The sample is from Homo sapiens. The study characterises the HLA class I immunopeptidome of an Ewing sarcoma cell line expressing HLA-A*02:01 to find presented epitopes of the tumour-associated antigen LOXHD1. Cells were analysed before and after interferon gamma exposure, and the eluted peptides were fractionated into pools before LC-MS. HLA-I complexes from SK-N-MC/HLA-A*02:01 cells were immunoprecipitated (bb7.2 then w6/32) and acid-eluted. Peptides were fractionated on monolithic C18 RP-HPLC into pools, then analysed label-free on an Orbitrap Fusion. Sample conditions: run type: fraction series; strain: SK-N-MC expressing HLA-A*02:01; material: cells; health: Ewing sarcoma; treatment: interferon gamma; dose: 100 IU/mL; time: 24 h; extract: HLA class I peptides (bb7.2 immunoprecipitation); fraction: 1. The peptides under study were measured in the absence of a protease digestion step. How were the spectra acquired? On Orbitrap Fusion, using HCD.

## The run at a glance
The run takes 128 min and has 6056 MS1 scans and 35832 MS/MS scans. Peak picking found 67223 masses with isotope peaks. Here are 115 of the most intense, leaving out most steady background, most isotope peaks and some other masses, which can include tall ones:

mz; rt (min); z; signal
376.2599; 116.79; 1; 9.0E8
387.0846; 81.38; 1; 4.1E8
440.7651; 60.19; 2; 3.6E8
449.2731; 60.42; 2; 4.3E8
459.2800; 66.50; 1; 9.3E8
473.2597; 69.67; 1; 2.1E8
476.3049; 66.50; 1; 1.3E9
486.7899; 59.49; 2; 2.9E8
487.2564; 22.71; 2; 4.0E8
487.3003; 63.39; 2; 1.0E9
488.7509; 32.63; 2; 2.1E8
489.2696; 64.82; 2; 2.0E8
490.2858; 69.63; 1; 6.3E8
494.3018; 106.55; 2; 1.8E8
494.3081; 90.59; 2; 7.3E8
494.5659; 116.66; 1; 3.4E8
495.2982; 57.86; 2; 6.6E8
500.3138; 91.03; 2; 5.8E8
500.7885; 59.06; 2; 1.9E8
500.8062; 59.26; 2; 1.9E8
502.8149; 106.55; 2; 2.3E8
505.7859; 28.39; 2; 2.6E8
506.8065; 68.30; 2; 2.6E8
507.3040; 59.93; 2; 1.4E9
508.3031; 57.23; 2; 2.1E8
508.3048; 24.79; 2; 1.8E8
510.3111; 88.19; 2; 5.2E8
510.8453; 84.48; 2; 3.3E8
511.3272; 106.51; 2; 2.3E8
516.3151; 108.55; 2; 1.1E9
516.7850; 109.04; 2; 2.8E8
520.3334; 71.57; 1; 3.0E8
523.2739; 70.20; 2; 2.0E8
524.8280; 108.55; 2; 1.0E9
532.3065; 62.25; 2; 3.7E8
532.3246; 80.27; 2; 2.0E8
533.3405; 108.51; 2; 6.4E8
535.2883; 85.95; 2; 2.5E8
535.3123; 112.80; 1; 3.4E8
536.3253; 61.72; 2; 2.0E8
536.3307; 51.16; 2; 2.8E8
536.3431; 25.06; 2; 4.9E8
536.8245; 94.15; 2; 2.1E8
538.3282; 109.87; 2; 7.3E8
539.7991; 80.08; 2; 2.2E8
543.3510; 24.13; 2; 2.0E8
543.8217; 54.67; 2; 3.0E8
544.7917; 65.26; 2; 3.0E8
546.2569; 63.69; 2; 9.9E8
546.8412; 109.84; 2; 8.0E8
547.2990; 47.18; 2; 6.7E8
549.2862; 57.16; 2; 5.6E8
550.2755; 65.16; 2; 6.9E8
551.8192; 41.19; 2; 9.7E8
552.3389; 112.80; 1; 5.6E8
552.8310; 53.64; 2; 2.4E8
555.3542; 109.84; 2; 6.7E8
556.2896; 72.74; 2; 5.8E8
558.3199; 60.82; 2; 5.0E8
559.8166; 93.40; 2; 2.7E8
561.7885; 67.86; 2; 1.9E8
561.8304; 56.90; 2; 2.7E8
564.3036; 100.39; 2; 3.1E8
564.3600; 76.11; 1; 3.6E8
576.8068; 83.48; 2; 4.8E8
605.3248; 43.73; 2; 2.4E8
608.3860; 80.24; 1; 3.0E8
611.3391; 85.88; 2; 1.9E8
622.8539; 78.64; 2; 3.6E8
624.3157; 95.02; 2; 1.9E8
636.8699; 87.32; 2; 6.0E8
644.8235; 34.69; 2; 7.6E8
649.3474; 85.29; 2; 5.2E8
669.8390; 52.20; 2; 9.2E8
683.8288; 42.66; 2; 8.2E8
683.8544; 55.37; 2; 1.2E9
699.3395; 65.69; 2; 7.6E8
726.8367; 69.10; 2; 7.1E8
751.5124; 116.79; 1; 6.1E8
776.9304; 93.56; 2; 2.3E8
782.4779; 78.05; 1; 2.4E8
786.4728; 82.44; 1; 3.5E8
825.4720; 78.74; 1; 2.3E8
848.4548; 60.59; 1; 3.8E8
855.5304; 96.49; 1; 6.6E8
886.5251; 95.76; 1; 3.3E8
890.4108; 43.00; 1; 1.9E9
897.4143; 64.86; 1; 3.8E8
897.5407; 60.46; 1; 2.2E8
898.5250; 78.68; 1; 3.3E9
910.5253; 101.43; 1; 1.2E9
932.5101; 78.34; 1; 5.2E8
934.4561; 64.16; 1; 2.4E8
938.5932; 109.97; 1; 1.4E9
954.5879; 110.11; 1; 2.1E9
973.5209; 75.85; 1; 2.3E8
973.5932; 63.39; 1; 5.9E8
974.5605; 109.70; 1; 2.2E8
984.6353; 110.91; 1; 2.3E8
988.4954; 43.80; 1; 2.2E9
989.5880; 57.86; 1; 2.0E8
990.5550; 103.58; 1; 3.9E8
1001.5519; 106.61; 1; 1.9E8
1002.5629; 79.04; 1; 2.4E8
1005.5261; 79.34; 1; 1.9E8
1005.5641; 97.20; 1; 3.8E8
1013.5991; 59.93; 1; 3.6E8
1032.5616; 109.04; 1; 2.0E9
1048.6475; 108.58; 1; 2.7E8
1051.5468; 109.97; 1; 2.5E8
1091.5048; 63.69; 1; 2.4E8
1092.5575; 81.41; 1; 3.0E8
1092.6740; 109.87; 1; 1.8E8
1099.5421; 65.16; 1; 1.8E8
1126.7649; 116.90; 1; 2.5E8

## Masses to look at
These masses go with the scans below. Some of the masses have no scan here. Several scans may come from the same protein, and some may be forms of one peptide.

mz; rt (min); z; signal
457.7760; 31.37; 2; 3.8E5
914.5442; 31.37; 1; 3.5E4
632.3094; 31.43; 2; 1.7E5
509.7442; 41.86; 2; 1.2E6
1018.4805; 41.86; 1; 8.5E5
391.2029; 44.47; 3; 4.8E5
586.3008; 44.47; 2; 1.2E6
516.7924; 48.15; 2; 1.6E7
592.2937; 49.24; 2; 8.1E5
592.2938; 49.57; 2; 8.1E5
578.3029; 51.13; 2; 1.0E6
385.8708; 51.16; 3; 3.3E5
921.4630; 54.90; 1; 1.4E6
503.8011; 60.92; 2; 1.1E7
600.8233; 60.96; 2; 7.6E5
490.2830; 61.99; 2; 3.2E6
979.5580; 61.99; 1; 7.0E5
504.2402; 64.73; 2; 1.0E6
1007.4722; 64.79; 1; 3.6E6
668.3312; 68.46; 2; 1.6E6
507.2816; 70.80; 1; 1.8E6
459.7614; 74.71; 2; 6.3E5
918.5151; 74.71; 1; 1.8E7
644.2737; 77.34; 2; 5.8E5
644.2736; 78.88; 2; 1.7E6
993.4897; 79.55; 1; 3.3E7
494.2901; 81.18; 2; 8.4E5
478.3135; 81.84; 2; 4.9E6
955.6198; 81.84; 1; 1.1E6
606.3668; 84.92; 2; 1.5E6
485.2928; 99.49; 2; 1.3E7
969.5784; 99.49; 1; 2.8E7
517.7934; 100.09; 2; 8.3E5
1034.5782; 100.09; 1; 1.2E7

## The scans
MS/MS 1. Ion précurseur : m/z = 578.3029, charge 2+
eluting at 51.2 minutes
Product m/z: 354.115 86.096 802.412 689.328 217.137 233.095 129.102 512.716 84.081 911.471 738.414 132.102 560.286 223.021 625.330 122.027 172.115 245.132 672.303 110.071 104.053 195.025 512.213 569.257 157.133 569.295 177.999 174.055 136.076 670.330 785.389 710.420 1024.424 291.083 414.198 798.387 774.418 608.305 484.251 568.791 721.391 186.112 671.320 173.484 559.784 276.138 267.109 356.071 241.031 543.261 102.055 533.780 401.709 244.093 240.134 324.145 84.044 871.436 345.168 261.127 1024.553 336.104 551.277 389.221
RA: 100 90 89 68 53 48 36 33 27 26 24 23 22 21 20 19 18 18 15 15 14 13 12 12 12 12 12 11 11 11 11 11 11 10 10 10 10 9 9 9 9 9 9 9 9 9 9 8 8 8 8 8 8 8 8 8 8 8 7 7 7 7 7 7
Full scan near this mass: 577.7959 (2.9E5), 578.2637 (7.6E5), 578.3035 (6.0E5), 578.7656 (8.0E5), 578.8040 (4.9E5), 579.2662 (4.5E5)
Peak identities:
84.044 imm(E-H2O)
84.081 imm(K-NH3)
86.096 imm(L/I)
102.055 imm(E)
104.053 imm(M)
110.071 imm(H)
217.137 a2
245.132 b2
484.251 y4
533.780 b8++
569.295 p-H2O++
670.330 y5
798.387 y6
911.471 y7
1024.553 y8
Plausible peptides:
1. MLLQWHEKA: 99%
From: Actin-related protein 2/3 complex subunit 5 (ARPC5, O15511)

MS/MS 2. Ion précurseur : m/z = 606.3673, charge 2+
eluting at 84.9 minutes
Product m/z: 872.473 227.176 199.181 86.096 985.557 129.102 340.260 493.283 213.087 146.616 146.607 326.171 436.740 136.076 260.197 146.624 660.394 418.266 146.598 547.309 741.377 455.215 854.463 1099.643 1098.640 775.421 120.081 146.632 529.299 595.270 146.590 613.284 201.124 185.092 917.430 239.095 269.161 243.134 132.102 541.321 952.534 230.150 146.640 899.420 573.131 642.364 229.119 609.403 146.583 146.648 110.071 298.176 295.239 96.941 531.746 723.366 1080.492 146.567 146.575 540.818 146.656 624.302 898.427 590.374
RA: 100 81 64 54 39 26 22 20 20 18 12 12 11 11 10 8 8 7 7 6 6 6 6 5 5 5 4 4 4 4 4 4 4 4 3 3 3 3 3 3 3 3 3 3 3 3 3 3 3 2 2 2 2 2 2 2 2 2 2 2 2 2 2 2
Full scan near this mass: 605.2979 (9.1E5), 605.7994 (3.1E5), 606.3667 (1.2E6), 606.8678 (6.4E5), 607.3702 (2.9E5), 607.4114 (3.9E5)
Peak identities:
86.096 imm(L/I)
132.102 y1
185.092 internal PD-CO
199.181 a2
201.124 internal DL-CO
213.087 internal PD
227.176 b2
229.119 internal DL
230.150 internal TK
243.134 internal LE
260.197 y2
326.171 internal LPD
340.260 b3
418.266 y4
436.740 y8++
455.215 internal PDLE
493.283 y9++
529.299 y5-H2O
540.818 b10++
547.309 y5
613.284 internal PDLEGT
660.394 y6
775.421 y7
854.463 y8-H2O
872.473 y8
952.534 b9
985.557 y9
1098.640 y10
1099.643 y10 isotope
Plausible peptides:
1. ILLPDLEGTKL: 99%
From: Putative uncharacterized protein LINC02693 (LINC02693, A8MQB3)

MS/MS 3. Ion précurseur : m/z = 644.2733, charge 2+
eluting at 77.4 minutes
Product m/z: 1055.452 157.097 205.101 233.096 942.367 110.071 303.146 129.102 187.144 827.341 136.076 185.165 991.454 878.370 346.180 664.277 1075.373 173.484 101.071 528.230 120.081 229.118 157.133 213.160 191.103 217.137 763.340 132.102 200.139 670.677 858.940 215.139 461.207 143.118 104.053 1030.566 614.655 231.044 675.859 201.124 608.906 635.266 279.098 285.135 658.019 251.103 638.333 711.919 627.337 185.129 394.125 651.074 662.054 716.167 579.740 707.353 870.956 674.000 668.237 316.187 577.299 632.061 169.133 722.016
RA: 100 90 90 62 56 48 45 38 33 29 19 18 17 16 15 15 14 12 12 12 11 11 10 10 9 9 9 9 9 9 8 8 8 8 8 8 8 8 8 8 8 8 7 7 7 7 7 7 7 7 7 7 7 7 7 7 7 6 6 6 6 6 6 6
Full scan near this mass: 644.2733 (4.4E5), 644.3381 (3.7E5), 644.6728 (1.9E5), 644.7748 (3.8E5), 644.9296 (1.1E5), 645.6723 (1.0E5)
Peak identities:
104.053 imm(M)
110.071 imm(H)
120.081 imm(F)
136.076 imm(Y)
201.124 internal LD-CO
205.101 a2
229.118 internal LD
233.096 b2
251.103 internal DY-CO
279.098 internal DY
285.135 y2-H2O
303.146 y2
346.180 b3
394.125 internal DYD
461.207 b4
528.230 y8++
635.266 p-H2O++
664.277 y5
763.340 y6-CH4SO
827.341 y6
878.370 y7-CH4SO
942.367 y7
991.454 y8-CH4SO
1055.452 y8
Plausible peptides:
1. TMLDYDM(ox)VHF: 99%
From: G2/mitotic-specific cyclin-B1 (CCNB1, P14635)

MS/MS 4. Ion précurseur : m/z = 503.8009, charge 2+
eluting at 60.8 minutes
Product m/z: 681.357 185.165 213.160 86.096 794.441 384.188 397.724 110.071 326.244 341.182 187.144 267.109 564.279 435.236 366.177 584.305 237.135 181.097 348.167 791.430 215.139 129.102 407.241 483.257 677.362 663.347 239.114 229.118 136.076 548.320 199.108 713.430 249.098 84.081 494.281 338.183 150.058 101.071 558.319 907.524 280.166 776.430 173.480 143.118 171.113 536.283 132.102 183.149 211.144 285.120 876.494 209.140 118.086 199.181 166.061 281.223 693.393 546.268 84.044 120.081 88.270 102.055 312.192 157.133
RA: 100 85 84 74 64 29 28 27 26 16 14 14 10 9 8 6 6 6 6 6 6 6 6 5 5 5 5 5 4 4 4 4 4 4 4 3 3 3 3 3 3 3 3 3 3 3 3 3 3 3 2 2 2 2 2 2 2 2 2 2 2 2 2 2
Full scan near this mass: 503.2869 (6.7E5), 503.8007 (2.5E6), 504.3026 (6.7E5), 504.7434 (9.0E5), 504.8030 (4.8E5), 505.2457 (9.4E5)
Peak identities:
84.044 imm(E-H2O)
86.096 imm(L/I)
102.055 imm(E)
110.071 imm(H)
118.086 y1
171.113 internal PT-CO
181.097 internal PT-H2O
183.149 internal LP-CO
185.165 a2
199.108 internal PT
209.140 internal VH-CO
211.144 internal LP
213.160 b2
229.118 y2-H2O
237.135 internal VH
239.114 internal HE-CO
249.098 internal HE-H2O
267.109 internal HE
312.192 internal LPT
326.244 b3
338.183 internal TVH
341.182 y6++
366.177 y3-H2O
384.188 y3
397.724 y7++
435.236 internal PTVH
483.257 y4
564.279 internal PTVHE
584.305 y5
663.347 y6-H2O
681.357 y6
776.430 y7-H2O
794.441 y7
907.524 y8
Plausible peptides:
1. VILPTVHEV: 99%
From: Protein DENND6A (DENND6A, Q8IWF6)

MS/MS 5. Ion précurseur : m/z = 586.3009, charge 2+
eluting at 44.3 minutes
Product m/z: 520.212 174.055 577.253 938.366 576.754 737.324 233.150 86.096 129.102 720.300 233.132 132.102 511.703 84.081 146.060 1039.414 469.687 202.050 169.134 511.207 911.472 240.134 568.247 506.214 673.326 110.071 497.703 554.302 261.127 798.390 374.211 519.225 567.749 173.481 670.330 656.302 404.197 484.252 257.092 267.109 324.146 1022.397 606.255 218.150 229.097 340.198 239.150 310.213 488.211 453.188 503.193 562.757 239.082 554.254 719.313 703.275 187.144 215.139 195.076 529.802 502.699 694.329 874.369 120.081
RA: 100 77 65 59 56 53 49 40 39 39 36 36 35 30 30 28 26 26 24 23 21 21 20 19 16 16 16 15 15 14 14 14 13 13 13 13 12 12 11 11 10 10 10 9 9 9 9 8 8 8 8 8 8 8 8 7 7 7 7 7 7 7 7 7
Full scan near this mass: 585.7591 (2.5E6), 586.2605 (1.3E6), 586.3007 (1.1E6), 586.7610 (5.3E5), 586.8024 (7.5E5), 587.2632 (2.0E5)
Relative to scan 1, the neutral mass is about 16.00 Da heavier. Shared peaks include that scan's y4, y5, y6 and y7. Moved by the same mass: that scan's b2 to 261.127.
Peak identities:
84.081 imm(K-NH3)
86.096 imm(L/I)
110.071 imm(H)
218.150 y2
233.132 a2
261.127 b2
310.213 b3-CH4SO
374.211 b3
484.252 y4
554.302 p-CH4SO++
670.330 y5
798.390 y6
911.472 y7
Plausible peptides:
1. M(ox)LLQWHEKA: 90%
From: Actin-related protein 2/3 complex subunit 5 (ARPC5, O15511)

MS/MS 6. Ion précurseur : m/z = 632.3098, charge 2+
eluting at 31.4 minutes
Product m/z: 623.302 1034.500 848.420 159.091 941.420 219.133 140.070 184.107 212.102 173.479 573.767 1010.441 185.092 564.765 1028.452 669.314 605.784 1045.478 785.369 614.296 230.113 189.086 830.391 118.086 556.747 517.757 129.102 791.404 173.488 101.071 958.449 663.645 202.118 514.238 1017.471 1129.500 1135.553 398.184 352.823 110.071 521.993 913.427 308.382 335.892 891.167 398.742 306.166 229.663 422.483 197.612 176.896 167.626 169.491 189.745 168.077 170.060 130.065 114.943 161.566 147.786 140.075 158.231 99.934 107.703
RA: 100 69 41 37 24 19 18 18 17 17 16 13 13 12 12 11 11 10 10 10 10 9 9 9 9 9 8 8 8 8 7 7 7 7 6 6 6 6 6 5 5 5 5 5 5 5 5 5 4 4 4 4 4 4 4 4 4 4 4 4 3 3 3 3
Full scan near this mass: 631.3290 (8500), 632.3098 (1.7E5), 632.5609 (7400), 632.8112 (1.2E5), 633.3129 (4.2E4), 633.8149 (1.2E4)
Peak identities:
101.071 a1
118.086 y1
159.091 imm(W)
189.086 internal ST
202.118 a2
212.102 b2-H2O
219.133 y2
230.113 b2
306.166 y3
398.184 b3-H2O
514.238 b10-H2O++
517.757 y10++
564.765 b11-H2O++
573.767 b11++
623.302 p-H2O++
669.314 b6-NH3
791.404 y8
830.391 b8
848.420 y9
941.420 b9-NH3
958.449 b9
1017.471 y10-NH3
1028.452 b10-NH3
1034.500 y10
1045.478 b10
1129.500 b11-NH3
1135.553 y11
Plausible peptides:
1. QTWGGRGSQSTV: 98%
From: Leucine-rich repeat and WD repeat-containing protein 1 (LRWD1, Q9UFC0)

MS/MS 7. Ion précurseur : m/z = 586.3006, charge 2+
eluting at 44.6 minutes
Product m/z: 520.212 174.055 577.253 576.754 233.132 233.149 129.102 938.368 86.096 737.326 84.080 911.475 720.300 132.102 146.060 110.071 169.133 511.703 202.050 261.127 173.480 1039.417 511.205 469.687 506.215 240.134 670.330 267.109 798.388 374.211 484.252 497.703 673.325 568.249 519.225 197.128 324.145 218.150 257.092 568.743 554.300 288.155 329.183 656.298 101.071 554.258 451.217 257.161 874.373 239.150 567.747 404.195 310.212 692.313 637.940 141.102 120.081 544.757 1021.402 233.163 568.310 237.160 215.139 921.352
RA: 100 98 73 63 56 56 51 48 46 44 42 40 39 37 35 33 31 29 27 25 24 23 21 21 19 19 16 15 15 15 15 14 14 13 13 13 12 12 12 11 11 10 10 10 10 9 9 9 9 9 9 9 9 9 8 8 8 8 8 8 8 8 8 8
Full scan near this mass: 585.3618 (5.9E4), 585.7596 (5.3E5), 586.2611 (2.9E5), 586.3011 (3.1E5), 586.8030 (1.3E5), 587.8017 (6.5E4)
The same precursor as scan 5 and at about the same time. Recurring here: that scan's b2, b3, y2, y4, y5, y6 and y7.
Peak identities:
84.080 imm(K-NH3)
86.096 imm(L/I)
101.071 imm(Q)
110.071 imm(H)
197.128 b2-CH4SO
218.150 y2
233.132 a2
261.127 b2
310.212 b3-CH4SO
329.183 y3-H2O
374.211 b3
484.252 y4
554.300 p-CH4SO++
670.330 y5
798.388 y6
911.475 y7
Plausible peptides:
1. M(ox)LLQWHEKA: 99%
From: Actin-related protein 2/3 complex subunit 5 (ARPC5, O15511)

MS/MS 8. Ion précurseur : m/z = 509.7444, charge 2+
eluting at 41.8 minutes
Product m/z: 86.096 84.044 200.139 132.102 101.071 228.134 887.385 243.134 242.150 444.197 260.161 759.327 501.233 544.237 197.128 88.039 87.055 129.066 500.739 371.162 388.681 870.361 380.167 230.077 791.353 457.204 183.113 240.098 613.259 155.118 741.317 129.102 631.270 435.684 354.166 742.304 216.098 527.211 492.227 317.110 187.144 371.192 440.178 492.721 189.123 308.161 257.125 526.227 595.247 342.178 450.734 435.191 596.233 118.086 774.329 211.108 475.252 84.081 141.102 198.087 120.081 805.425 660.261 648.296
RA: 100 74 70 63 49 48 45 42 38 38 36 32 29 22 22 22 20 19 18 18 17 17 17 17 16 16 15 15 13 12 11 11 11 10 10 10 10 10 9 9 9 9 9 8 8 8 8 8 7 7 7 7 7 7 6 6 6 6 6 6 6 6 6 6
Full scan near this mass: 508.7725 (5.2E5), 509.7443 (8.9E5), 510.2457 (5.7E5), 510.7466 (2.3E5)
Peak identities:
84.044 imm(Q-NH3)
86.096 imm(L/I)
87.055 a1
88.039 imm(D)
101.071 imm(Q)
132.102 y1
198.087 internal SQ-H2O
200.139 a2
211.108 b2-NH3
216.098 internal SQ
228.134 b2
230.077 internal ND
242.150 y2-H2O
243.134 y2-NH3
257.125 internal QQ
260.161 y2
317.110 internal NDS
342.178 b3
371.192 y3-NH3
440.178 b4-NH3
457.204 b4
475.252 y4
500.739 p-H2O++
501.233 p-NH3++
526.227 b5-H2O
527.211 b5-NH3
544.237 b5
613.259 b6-H2O
631.270 b6
741.317 b7-H2O
742.304 b7-NH3
759.327 b7
774.329 y7-NH3
791.353 y7
870.361 b8-NH3
887.385 b8
Plausible peptides:
1. NLNDSSQQL: 99%
From: ELKS/Rab6-interacting/CAST family member 1 (ERC1, Q8IUD2)

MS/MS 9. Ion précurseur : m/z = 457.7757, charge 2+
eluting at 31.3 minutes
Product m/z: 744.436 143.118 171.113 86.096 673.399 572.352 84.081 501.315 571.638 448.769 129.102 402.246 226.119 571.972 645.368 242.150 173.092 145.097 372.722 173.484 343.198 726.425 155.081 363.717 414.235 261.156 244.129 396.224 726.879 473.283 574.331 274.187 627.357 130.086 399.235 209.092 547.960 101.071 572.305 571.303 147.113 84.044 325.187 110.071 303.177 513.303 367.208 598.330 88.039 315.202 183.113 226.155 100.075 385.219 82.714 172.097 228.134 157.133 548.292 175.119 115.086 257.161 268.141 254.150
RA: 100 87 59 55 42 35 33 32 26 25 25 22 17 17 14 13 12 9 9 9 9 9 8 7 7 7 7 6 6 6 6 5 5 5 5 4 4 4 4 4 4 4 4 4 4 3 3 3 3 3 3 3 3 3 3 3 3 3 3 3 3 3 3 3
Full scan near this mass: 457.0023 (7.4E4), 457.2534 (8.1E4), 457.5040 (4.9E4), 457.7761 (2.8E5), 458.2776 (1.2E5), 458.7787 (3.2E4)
Peak identities:
84.044 imm(Q-NH3)
100.075 y1-H2O
101.071 imm(Q)
143.118 a2
145.097 internal AT-CO
155.081 internal AT-H2O
171.113 b2
173.092 internal AT
226.119 internal ATA-H2O
228.134 internal VQ
242.150 b3
244.129 internal ATA
257.161 y2-NH3
274.187 y2
315.202 a4
325.187 b4-H2O
343.198 b4
363.717 y7-H2O++
372.722 y7++
385.219 y3-NH3
396.224 b5-H2O
399.235 b8++
402.246 y3
414.235 b5
448.769 p-H2O++
501.315 y4
513.303 b6
572.352 y5
673.399 y6
726.425 y7-H2O
744.436 y7
Plausible peptides:
1. AVATAVQRV: 99%
From: Exocyst complex component 3 (EXOC3, O60645)

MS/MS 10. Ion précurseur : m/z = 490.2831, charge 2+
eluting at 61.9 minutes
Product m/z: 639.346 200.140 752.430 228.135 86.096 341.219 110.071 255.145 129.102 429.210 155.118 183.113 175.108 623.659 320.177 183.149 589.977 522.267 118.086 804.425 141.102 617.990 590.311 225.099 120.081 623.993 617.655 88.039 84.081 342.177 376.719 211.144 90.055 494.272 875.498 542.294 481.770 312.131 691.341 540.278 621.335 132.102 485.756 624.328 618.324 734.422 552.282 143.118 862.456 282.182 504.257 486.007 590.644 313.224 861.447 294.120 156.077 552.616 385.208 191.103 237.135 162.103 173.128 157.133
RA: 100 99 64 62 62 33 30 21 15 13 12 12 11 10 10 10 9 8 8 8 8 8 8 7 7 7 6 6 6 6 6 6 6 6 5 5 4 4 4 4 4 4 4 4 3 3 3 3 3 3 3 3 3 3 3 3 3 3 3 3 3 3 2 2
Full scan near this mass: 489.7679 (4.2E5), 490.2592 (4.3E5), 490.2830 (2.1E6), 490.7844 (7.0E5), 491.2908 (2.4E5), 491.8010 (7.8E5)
Peak identities:
86.096 imm(L/I)
110.071 imm(H)
118.086 y1
183.149 internal LP-CO
200.140 a2
211.144 internal LP
225.099 internal SH
228.135 b2
237.135 y2-H2O
255.145 y2
294.120 internal SSH-H2O
312.131 internal SSH
313.224 a3
320.177 y6++
341.219 b3
342.177 y3
376.719 y7++
385.208 internal PISS
429.210 y4
481.770 p-NH3++
522.267 internal PISSH
542.294 y5
621.335 y6-H2O
639.346 y6
734.422 y7-H2O
752.430 y7
Plausible peptides:
1. NILPISSHV: 99%
From: RNA cytidine acetyltransferase (NAT10, Q9H0A0)

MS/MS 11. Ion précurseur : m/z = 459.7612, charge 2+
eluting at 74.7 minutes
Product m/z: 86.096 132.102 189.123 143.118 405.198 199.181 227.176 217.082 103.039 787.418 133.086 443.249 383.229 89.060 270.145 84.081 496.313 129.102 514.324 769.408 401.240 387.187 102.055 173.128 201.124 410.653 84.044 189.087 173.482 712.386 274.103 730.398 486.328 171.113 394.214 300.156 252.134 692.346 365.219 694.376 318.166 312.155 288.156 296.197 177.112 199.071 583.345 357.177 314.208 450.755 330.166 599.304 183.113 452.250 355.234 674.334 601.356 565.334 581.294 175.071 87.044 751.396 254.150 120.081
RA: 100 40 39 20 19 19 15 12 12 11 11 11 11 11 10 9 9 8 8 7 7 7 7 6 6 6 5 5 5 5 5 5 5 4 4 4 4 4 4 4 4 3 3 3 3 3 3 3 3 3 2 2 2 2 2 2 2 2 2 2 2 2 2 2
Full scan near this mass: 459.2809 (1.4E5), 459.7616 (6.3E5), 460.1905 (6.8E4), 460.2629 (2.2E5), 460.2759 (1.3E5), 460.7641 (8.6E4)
Peak identities:
84.044 imm(E-H2O)
86.096 imm(L/I)
102.055 imm(E)
132.102 y1
171.113 y2-H2O
173.128 internal LS-CO
175.071 internal SS
183.113 internal LS-H2O
189.087 internal SE-CO
189.123 y2
199.071 internal SE-H2O
199.181 a2
201.124 internal LS
217.082 internal SE
227.176 b2
270.145 internal LSS-H2O
274.103 internal SEG
288.156 internal LSS
296.197 b3-H2O
300.156 y3-H2O
312.155 internal ISE-H2O
314.208 b3
318.166 y3
330.166 internal ISE
383.229 b4-H2O
387.187 y4-H2O
401.240 b4
405.198 y4
450.755 p-H2O++
486.328 a5
496.313 b5-H2O
514.324 b5
583.345 b6-H2O
601.356 b6
674.334 y7-H2O
692.346 y7
712.386 b7-H2O
730.398 b7
769.408 b8-H2O
787.418 b8
Plausible peptides:
1. ILSSISEGL: 99%
From: Exportin-7 (XPO7, Q9UIA9)

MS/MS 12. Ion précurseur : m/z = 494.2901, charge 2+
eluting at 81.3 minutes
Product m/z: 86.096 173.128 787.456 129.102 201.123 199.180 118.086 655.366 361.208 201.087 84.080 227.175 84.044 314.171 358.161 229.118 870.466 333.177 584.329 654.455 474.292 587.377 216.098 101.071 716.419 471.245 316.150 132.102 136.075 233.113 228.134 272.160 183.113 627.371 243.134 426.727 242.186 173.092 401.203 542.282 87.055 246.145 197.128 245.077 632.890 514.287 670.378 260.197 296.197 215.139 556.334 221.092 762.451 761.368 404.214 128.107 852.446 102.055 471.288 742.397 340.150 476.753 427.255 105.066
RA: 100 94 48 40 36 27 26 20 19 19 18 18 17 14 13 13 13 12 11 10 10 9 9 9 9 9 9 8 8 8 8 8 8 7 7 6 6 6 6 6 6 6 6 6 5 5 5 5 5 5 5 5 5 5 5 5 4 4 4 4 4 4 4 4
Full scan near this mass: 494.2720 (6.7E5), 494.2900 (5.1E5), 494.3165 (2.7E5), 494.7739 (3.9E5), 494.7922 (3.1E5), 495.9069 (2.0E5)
Peak identities:
84.044 imm(E-H2O)
84.080 imm(K-NH3)
86.096 imm(L/I)
102.055 imm(E)
118.086 y1
173.092 internal AE-CO
173.128 a2
183.113 b2-H2O
199.180 internal LI-CO
201.087 internal AE
201.123 b2
215.139 internal EL-CO
227.175 internal LI
233.113 y2
242.186 internal IK
243.134 internal EL
272.160 b3
314.171 internal IAE
361.208 y3
401.203 b4
427.255 internal IAEL
474.292 y4
514.287 b5
587.377 y5
627.371 b6
716.419 y6
787.456 y7
Plausible peptides:
1. SIAELIKDV: 99%
From: Vacuolar protein sorting-associated protein 33A (VPS33A, Q96AX1)

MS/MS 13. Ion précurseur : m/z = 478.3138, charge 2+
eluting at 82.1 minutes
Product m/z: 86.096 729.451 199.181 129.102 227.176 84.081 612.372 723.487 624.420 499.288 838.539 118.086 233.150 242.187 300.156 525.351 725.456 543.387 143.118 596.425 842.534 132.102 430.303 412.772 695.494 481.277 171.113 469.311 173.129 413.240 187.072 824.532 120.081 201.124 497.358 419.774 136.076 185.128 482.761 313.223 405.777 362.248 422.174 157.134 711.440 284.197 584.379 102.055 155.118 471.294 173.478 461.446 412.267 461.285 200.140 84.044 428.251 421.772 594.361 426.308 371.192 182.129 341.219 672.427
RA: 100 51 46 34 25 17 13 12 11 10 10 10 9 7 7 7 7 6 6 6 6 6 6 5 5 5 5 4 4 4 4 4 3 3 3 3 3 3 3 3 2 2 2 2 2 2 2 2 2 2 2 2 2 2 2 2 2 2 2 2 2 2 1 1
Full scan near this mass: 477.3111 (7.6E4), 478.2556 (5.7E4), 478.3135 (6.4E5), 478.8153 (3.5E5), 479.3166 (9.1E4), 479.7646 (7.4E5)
Peak identities:
84.044 imm(E-H2O)
84.081 imm(K-NH3)
86.096 imm(L/I)
102.055 imm(E)
118.086 y1
143.118 internal LG-CO
157.134 internal AL-CO
171.113 internal LG
185.128 internal AL
187.072 internal GE
199.181 a2
200.140 internal KA
227.176 b2
242.187 internal LK
284.197 b3
300.156 internal LGE
313.223 internal LKA
413.240 b4
419.774 b8++
421.772 y8++
426.308 internal LKAL
428.251 internal GELK
430.303 y4
469.311 p-H2O++
543.387 y5
672.427 y6
711.440 y7-H2O
725.456 b7
729.451 y7
824.532 y8-H2O
838.539 b8
842.534 y8
Plausible peptides:
1. LLGELKALV: 99%
From: Coiled-coil domain-containing protein 14 (CCDC14, Q49A88)

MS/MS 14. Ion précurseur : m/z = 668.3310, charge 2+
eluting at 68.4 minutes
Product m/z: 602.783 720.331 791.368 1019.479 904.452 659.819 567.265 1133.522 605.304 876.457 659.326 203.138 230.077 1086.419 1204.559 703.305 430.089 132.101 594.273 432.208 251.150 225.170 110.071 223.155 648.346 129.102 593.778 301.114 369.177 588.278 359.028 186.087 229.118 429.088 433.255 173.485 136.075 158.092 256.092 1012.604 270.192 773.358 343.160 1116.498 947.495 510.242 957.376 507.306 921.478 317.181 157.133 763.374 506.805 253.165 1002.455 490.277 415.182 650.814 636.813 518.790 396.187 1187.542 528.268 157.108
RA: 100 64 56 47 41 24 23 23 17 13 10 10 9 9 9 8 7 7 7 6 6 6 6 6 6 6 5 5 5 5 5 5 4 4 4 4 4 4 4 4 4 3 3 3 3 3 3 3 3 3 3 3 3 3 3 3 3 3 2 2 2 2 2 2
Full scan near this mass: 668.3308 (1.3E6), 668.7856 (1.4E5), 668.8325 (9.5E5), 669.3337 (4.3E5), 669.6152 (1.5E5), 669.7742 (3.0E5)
Peak identities:
132.101 y1
136.075 imm(Y)
158.092 internal NA-CO
186.087 internal NA
203.138 y2
229.118 internal LD
230.077 internal DN
253.165 b2-NH3
270.192 b2
301.114 internal DNA
317.181 y3
343.160 internal LDN
396.187 b7++
415.182 y4-NH3
432.208 y4
433.255 b3
490.277 b4
510.242 b9++
528.268 y5-NH3
567.265 b10++
588.278 b5-NH3
593.778 b11-H2O++
594.273 b11-NH3++
602.783 b11++
605.304 b5
659.326 p-H2O++
659.819 p-NH3++
703.305 b6-NH3
720.331 b6
763.374 a7
773.358 b7-H2O
791.368 b7
876.457 a8
904.452 b8
1002.455 b9-NH3
1019.479 b9
1116.498 b10-NH3
1133.522 b10
1187.542 b11-NH3
1204.559 b11
Plausible peptides:
1. RLYGDDALDNAL: 99%
From: Exportin-7 (XPO7, Q9UIA9)

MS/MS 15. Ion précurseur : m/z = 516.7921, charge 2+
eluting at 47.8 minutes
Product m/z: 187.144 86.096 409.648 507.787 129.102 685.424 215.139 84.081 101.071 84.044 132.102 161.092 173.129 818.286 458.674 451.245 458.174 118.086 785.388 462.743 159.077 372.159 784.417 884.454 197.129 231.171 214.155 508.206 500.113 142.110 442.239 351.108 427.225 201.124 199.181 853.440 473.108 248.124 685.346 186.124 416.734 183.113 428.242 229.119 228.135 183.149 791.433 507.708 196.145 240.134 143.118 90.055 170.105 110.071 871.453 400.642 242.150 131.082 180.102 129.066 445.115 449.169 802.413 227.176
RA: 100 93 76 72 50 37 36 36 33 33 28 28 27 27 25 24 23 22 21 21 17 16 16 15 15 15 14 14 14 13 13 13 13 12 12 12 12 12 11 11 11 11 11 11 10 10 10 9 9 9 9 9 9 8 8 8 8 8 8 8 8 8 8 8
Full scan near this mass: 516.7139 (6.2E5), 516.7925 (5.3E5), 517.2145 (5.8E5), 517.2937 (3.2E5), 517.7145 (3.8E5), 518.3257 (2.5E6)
Peak identities:
84.044 imm(Q-NH3)
84.081 imm(K-NH3)
86.096 imm(L/I)
101.071 imm(Q)
132.102 y1
173.129 a2
183.113 b2-H2O
201.124 b2
416.734 y7++
442.239 b8-H2O++
451.245 b8++
507.787 p-H2O++
685.424 y6
884.454 b8-NH3
Plausible peptides:
1. SLM(ox)PLQKSI: 30%
2. QLM(ox)EGKVVL: 20%
3. anything else: 50%
From: Protein DENND6A (DENND6A, Q8IWF6) (or a close relative), if the peptide is right

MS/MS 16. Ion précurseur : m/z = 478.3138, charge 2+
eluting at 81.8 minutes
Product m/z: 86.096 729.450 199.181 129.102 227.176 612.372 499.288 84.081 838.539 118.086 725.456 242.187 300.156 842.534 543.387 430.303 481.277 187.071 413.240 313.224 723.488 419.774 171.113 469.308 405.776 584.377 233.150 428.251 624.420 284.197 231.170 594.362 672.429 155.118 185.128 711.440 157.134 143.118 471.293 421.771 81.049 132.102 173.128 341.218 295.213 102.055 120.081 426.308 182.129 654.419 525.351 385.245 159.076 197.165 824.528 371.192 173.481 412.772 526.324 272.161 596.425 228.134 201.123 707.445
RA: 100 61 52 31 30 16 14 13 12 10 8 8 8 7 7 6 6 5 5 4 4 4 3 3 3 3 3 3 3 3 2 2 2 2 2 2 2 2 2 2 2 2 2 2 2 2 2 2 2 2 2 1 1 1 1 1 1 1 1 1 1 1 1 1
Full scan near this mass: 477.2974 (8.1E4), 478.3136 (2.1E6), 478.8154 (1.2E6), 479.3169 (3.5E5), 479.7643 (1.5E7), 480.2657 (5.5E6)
The same precursor as scan 13 and at about the same time. Recurring here: that scan's b8++, y1, y4, y5, y6, y7, y8 and y8++.
Peak identities:
84.081 imm(K-NH3)
86.096 imm(L/I)
102.055 imm(E)
118.086 y1
143.118 internal LG-CO
157.134 internal AL-CO
159.076 internal GE-CO
171.113 internal LG
185.128 internal AL
187.071 internal GE
199.181 a2
227.176 b2
231.170 y2
242.187 internal LK
284.197 b3
300.156 internal LGE
313.224 internal LKA
385.245 a4
413.240 b4
419.774 b8++
421.771 y8++
426.308 internal LKAL
428.251 internal GELK
430.303 y4
469.308 p-H2O++
526.324 b5
543.387 y5
654.419 b6
672.429 y6
707.445 b7-H2O
711.440 y7-H2O
725.456 b7
729.450 y7
824.528 y8-H2O
838.539 b8
842.534 y8
Plausible peptides:
1. LLGELKALV: 99%
From: Coiled-coil domain-containing protein 14 (CCDC14, Q49A88)

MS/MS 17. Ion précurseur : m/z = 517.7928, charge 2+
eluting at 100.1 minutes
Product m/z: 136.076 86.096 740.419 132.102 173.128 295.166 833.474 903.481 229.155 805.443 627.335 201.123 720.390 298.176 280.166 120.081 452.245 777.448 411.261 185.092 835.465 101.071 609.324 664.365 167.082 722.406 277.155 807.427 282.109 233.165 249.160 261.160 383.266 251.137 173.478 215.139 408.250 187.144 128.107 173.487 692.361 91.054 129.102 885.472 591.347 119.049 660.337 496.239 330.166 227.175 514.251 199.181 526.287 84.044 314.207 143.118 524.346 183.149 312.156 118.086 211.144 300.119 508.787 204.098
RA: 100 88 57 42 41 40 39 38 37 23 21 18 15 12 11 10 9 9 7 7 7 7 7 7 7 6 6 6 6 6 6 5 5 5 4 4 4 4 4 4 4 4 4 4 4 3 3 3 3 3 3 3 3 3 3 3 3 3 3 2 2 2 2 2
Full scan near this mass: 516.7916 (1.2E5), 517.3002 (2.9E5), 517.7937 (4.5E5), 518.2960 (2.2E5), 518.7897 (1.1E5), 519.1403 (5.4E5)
Peak identities:
86.096 imm(L/I)
132.102 y1
136.076 imm(Y)
167.082 internal PS-H2O
173.128 internal SL-CO
185.092 internal PS
187.144 a2
199.181 internal LL-CO
201.123 internal SL
215.139 b2
227.175 internal LL
277.155 y2-H2O
280.166 internal PSL-H2O
282.109 internal DPS-H2O
295.166 y2
298.176 internal PSL
300.119 internal DPS
312.156 b3-H2O
314.207 internal SLL
330.166 b3
408.250 y3
411.261 internal PSLL
496.239 b5-H2O
508.787 p-H2O++
514.251 b5
609.324 b6-H2O
627.335 b6
722.406 b7-H2O
740.419 b7
885.472 b8-H2O
903.481 b8
Plausible peptides:
1. LTDPSLLYL: 95%
From: Exocyst complex component 3 (EXOC3, O60645)

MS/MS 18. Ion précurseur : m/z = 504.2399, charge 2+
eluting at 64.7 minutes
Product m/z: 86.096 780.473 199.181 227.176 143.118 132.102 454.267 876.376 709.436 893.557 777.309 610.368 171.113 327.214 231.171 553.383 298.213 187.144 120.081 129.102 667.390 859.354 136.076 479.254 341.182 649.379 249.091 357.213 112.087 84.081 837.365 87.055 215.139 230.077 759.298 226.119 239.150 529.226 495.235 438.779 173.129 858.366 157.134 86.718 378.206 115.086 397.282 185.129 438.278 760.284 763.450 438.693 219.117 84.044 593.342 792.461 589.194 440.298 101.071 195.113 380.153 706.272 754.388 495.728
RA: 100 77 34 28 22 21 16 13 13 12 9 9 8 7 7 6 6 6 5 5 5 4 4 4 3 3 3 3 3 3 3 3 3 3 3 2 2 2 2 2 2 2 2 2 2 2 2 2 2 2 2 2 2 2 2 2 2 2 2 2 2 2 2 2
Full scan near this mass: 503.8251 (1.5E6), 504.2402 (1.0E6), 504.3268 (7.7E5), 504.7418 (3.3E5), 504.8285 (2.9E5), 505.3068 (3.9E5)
Peak identities:
84.044 imm(E-H2O)
86.096 imm(L/I)
87.055 imm(N)
132.102 y1
143.118 a2
171.113 b2
230.077 internal ND
231.171 y2
249.091 internal TM(ox)
378.206 y3
479.254 y4
495.235 p-H2O++
495.728 p-NH3++
529.226 b5
759.298 b7-H2O
760.284 b7-NH3
777.309 b7
837.365 y7
858.366 b8-H2O
859.354 b8-NH3
876.376 b8
Plausible peptides:
1. GLNDETM(ox)VL: 99%
From: Exportin-7 (XPO7, Q9UIA9)
Probable second peptide in the scan: ILAVRPPQI (2+, m/z 503.82): b2 227.176, b3 298.213, y3 357.213, b4 397.282, y4 454.267, b5 553.383, y5 610.368, y6 709.436, y7 780.473, y8 893.557

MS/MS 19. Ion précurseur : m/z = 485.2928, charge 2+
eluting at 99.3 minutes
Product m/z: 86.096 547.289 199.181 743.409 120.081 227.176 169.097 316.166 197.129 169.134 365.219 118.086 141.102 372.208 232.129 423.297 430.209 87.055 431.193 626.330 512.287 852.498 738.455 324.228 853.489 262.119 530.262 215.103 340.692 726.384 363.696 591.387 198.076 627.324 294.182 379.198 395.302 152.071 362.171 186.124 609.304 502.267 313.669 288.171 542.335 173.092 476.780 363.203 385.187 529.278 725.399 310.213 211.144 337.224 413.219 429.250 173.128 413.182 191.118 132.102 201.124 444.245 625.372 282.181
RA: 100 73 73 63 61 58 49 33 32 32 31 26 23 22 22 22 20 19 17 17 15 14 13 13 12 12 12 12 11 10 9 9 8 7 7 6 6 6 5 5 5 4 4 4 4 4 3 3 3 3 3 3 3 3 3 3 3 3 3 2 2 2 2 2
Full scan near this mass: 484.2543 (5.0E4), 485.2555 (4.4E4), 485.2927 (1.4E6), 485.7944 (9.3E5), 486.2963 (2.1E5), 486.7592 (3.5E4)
Peak identities:
86.096 imm(L/I)
87.055 imm(N)
118.086 y1
120.081 imm(F)
141.102 internal PA-CO
169.097 internal PA
169.134 internal PV-CO
197.129 internal PV
199.181 a2
211.144 internal LP
215.103 y2-NH3
227.176 b2
232.129 y2
262.119 internal FN
294.182 internal PVP
310.213 internal LPV
316.166 internal PAF
324.228 b3
362.171 y3-NH3
365.219 internal PVPA
379.198 y3
395.302 a4
423.297 b4
430.209 internal PAFN
476.780 p-NH3++
512.287 internal PVPAF
530.262 y5-NH3
547.289 y5
591.387 b6
626.330 internal PVPAFN
726.384 y7-NH3
738.455 b7
743.409 y7
852.498 b8
Plausible peptides:
1. ILPVPAFNV: 99%
From: Alpha-enolase (ENO1, P06733) (or a close relative)

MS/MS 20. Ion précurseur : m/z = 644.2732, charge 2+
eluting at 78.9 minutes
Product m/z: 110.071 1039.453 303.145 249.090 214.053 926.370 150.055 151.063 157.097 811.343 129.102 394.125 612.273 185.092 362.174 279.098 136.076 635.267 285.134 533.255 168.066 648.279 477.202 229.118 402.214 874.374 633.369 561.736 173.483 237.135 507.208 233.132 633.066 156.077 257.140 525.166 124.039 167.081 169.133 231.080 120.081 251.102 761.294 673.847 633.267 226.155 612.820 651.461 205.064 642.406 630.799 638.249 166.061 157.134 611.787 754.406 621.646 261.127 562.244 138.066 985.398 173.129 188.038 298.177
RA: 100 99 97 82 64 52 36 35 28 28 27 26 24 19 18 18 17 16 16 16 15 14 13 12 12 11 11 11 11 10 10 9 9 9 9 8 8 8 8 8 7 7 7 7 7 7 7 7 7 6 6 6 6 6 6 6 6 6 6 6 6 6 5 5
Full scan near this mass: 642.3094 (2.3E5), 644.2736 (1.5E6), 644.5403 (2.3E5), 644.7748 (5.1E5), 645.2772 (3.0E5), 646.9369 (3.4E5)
Peak identities:
110.071 imm(H)
120.081 imm(F)
136.076 imm(Y)
185.092 b2-CH4SO
229.118 internal LD
231.080 b2-H2O
233.132 internal M(ox)L-CO
237.135 internal VH
249.090 b2
251.102 internal DY-CO
261.127 internal M(ox)L
279.098 internal DY
285.134 y2-H2O
298.177 b3-CH4SO
303.145 y2
362.174 b3
394.125 internal DYD
402.214 y3
477.202 b4
507.208 internal LDYD
525.166 internal DYDM
533.255 y4
561.736 b9++
612.273 p-CH4SO++
635.267 p-H2O++
648.279 y5
811.343 y6
926.370 y7
985.398 b8
1039.453 y8
Plausible peptides:
1. TM(ox)LDYDMVHF: 99%
From: G2/mitotic-specific cyclin-B1 (CCNB1, P14635)

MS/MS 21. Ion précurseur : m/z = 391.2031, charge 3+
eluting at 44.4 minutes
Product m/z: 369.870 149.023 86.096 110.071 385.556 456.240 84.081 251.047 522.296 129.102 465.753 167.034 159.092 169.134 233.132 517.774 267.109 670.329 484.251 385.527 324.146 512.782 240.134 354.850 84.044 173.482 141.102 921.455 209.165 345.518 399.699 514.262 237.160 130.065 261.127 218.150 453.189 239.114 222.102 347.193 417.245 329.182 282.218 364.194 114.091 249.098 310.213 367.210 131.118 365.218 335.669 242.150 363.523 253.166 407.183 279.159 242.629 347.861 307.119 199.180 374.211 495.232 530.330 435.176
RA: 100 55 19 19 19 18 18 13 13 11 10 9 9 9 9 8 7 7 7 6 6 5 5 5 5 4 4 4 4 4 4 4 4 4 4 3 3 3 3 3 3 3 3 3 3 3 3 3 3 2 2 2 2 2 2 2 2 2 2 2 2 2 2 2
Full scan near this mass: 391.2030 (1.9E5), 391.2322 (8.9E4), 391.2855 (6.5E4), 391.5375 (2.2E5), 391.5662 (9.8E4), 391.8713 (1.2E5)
Same neutral mass as scan 5, in a different charge state and at about the same time. Shared peaks include scan 5's b2, b3, y2, y4 and y5.
Peak identities:
84.044 imm(E-H2O)
84.081 imm(K-NH3)
86.096 imm(L/I)
110.071 imm(H)
159.092 imm(W)
218.150 y2
233.132 a2
242.629 y4++
261.127 b2
310.213 b3-CH4SO
329.182 y3-H2O
335.669 y5++
347.193 y3
369.870 p-CH4SO+++
374.211 b3
385.527 p-NH3+++
399.699 y6++
435.176 internal WHE-H2O
453.189 internal WHE
456.240 y7++
484.251 y4
512.782 y8++
670.329 y5
Plausible peptides:
1. M(ox)LLQWHEKA: 99%
From: Actin-related protein 2/3 complex subunit 5 (ARPC5, O15511)

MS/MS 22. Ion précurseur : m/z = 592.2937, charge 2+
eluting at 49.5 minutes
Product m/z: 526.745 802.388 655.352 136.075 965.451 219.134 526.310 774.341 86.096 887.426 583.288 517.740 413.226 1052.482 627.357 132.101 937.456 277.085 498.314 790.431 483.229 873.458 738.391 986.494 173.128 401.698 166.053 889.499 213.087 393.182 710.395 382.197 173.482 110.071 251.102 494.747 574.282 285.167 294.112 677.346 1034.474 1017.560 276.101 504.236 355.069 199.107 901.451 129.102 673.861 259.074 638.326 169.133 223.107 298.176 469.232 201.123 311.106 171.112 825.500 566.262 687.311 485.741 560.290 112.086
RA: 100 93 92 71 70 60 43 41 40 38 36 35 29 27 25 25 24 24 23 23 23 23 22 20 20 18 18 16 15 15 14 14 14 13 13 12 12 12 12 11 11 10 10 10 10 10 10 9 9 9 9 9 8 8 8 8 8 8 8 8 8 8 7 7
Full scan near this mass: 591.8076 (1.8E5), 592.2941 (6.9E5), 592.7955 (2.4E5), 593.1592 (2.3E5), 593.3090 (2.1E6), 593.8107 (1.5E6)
Peak identities:
86.096 imm(L/I)
112.086 imm(R-NH3)
132.101 y1
136.075 imm(Y)
201.123 y2-H2O
219.134 y2
223.107 internal YS-CO
251.102 internal YS
259.074 internal EM(ox)-H2O
277.085 internal EM(ox)
285.167 b2
311.106 internal M(ox)Y
382.197 y3
393.182 b6-NH3++
401.698 b6++
413.226 b3
483.229 b7++
498.314 a4
517.740 b8-H2O++
526.310 b4
526.745 b8++
560.290 p-CH4SO++
583.288 p-H2O++
627.357 a5
638.326 b5-NH3
655.352 b5
738.391 b6-CH4SO
802.388 b6
901.451 b7-CH4SO
937.456 a7
965.451 b7
1034.474 b8-H2O
1052.482 b8
Plausible peptides:
1. RQQLEM(ox)YSI: 99%
From: Small integral membrane protein 19 (SMIM19, Q96E16)

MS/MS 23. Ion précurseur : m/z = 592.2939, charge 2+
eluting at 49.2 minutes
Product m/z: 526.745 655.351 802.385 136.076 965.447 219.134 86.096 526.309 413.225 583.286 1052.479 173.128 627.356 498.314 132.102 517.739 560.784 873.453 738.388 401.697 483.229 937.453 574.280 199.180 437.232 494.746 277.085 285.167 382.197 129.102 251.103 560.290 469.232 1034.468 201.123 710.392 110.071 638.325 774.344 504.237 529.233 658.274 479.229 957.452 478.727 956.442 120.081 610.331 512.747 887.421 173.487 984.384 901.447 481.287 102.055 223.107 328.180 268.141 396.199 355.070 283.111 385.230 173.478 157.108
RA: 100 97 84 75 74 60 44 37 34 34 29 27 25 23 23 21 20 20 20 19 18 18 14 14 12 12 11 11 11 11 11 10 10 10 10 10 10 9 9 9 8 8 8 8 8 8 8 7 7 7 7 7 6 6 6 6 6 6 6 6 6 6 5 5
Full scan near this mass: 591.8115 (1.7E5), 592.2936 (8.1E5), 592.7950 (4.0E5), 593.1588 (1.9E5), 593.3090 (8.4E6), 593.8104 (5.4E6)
The same precursor as scan 22 and at about the same time. Shared peaks include scan 22's b6++, b7, b7++, b8, b8++, y1, y2 and y3.
Peak identities:
86.096 imm(L/I)
102.055 imm(E)
132.102 y1
136.076 imm(Y)
201.123 y2-H2O
219.134 y2
223.107 internal YS-CO
251.103 internal YS
268.141 b2-NH3
277.085 internal EM(ox)
285.167 b2
328.180 b5++
382.197 y3
385.230 a3
396.199 b3-NH3
401.697 b6++
413.225 b3
483.229 b7++
498.314 a4
517.739 b8-H2O++
526.309 b4
526.745 b8++
529.233 y4
560.290 p-CH4SO++
583.286 p-H2O++
627.356 a5
638.325 b5-NH3
655.351 b5
658.274 y5
738.388 b6-CH4SO
802.385 b6
901.447 b7-CH4SO
937.453 a7
965.447 b7
1034.468 b8-H2O
1052.479 b8
Plausible peptides:
1. RQQLEM(ox)YSI: 99%
From: Small integral membrane protein 19 (SMIM19, Q96E16)

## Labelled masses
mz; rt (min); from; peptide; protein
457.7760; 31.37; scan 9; AVATAVQRV; EXOC3
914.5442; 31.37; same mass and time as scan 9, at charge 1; AVATAVQRV; EXOC3
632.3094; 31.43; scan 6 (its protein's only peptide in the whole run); QTWGGRGSQSTV; LRWD1 (rests on one peptide)
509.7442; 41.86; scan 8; NLNDSSQQL; ERC1
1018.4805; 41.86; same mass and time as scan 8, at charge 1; NLNDSSQQL; ERC1
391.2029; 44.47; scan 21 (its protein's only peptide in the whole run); M(ox)LLQWHEKA; ARPC5 (rests on one peptide)
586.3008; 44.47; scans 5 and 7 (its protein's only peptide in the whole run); M(ox)LLQWHEKA; ARPC5 (rests on one peptide)
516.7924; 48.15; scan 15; SLM(ox)PLQKSI (only a guess); DENND6A (or a close relative), if the peptide is right
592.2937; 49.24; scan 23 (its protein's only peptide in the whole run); RQQLEM(ox)YSI; SMIM19 (rests on one peptide)
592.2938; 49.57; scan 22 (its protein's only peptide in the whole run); RQQLEM(ox)YSI; SMIM19 (rests on one peptide)
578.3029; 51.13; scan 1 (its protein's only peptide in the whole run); MLLQWHEKA; ARPC5 (rests on one peptide)
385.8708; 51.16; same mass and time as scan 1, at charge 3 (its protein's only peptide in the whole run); MLLQWHEKA; ARPC5 (rests on one peptide)
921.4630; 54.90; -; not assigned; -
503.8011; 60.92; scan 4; VILPTVHEV; DENND6A
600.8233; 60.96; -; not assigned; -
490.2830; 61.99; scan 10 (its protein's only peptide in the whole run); NILPISSHV; NAT10 (rests on one peptide)
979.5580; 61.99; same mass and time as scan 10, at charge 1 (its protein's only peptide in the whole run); NILPISSHV; NAT10 (rests on one peptide)
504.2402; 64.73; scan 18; GLNDETM(ox)VL; XPO7
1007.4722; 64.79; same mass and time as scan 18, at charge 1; GLNDETM(ox)VL; XPO7
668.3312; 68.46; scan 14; RLYGDDALDNAL; XPO7
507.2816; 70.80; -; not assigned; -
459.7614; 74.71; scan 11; ILSSISEGL; XPO7
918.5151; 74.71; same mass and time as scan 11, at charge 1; ILSSISEGL; XPO7
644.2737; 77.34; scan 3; TMLDYDM(ox)VHF; CCNB1
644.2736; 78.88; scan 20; TM(ox)LDYDMVHF; CCNB1
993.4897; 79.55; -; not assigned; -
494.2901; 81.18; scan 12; SIAELIKDV; VPS33A
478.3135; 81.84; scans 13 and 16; LLGELKALV; CCDC14
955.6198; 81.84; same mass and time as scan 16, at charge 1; LLGELKALV; CCDC14
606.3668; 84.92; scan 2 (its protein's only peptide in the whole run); ILLPDLEGTKL; LINC02693 (rests on one peptide)
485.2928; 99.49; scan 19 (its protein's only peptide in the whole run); ILPVPAFNV; ENO1 (or a close relative) (rests on one peptide)
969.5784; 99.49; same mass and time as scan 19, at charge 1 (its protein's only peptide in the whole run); ILPVPAFNV; ENO1 (or a close relative) (rests on one peptide)
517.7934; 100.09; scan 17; LTDPSLLYL; EXOC3
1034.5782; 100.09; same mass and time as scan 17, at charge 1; LTDPSLLYL; EXOC3

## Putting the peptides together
- Scans 9 and 17: 2 peptides of Exocyst complex component 3 (EXOC3, O60645). These scans cover residues 8-16 and 668-676 of its 745 residues.
- Scans 11, 14 and 18: 3 peptides of Exportin-7 (XPO7, Q9UIA9). These scans cover residues 581-589, 854-865 and 916-924 of its 1087 residues.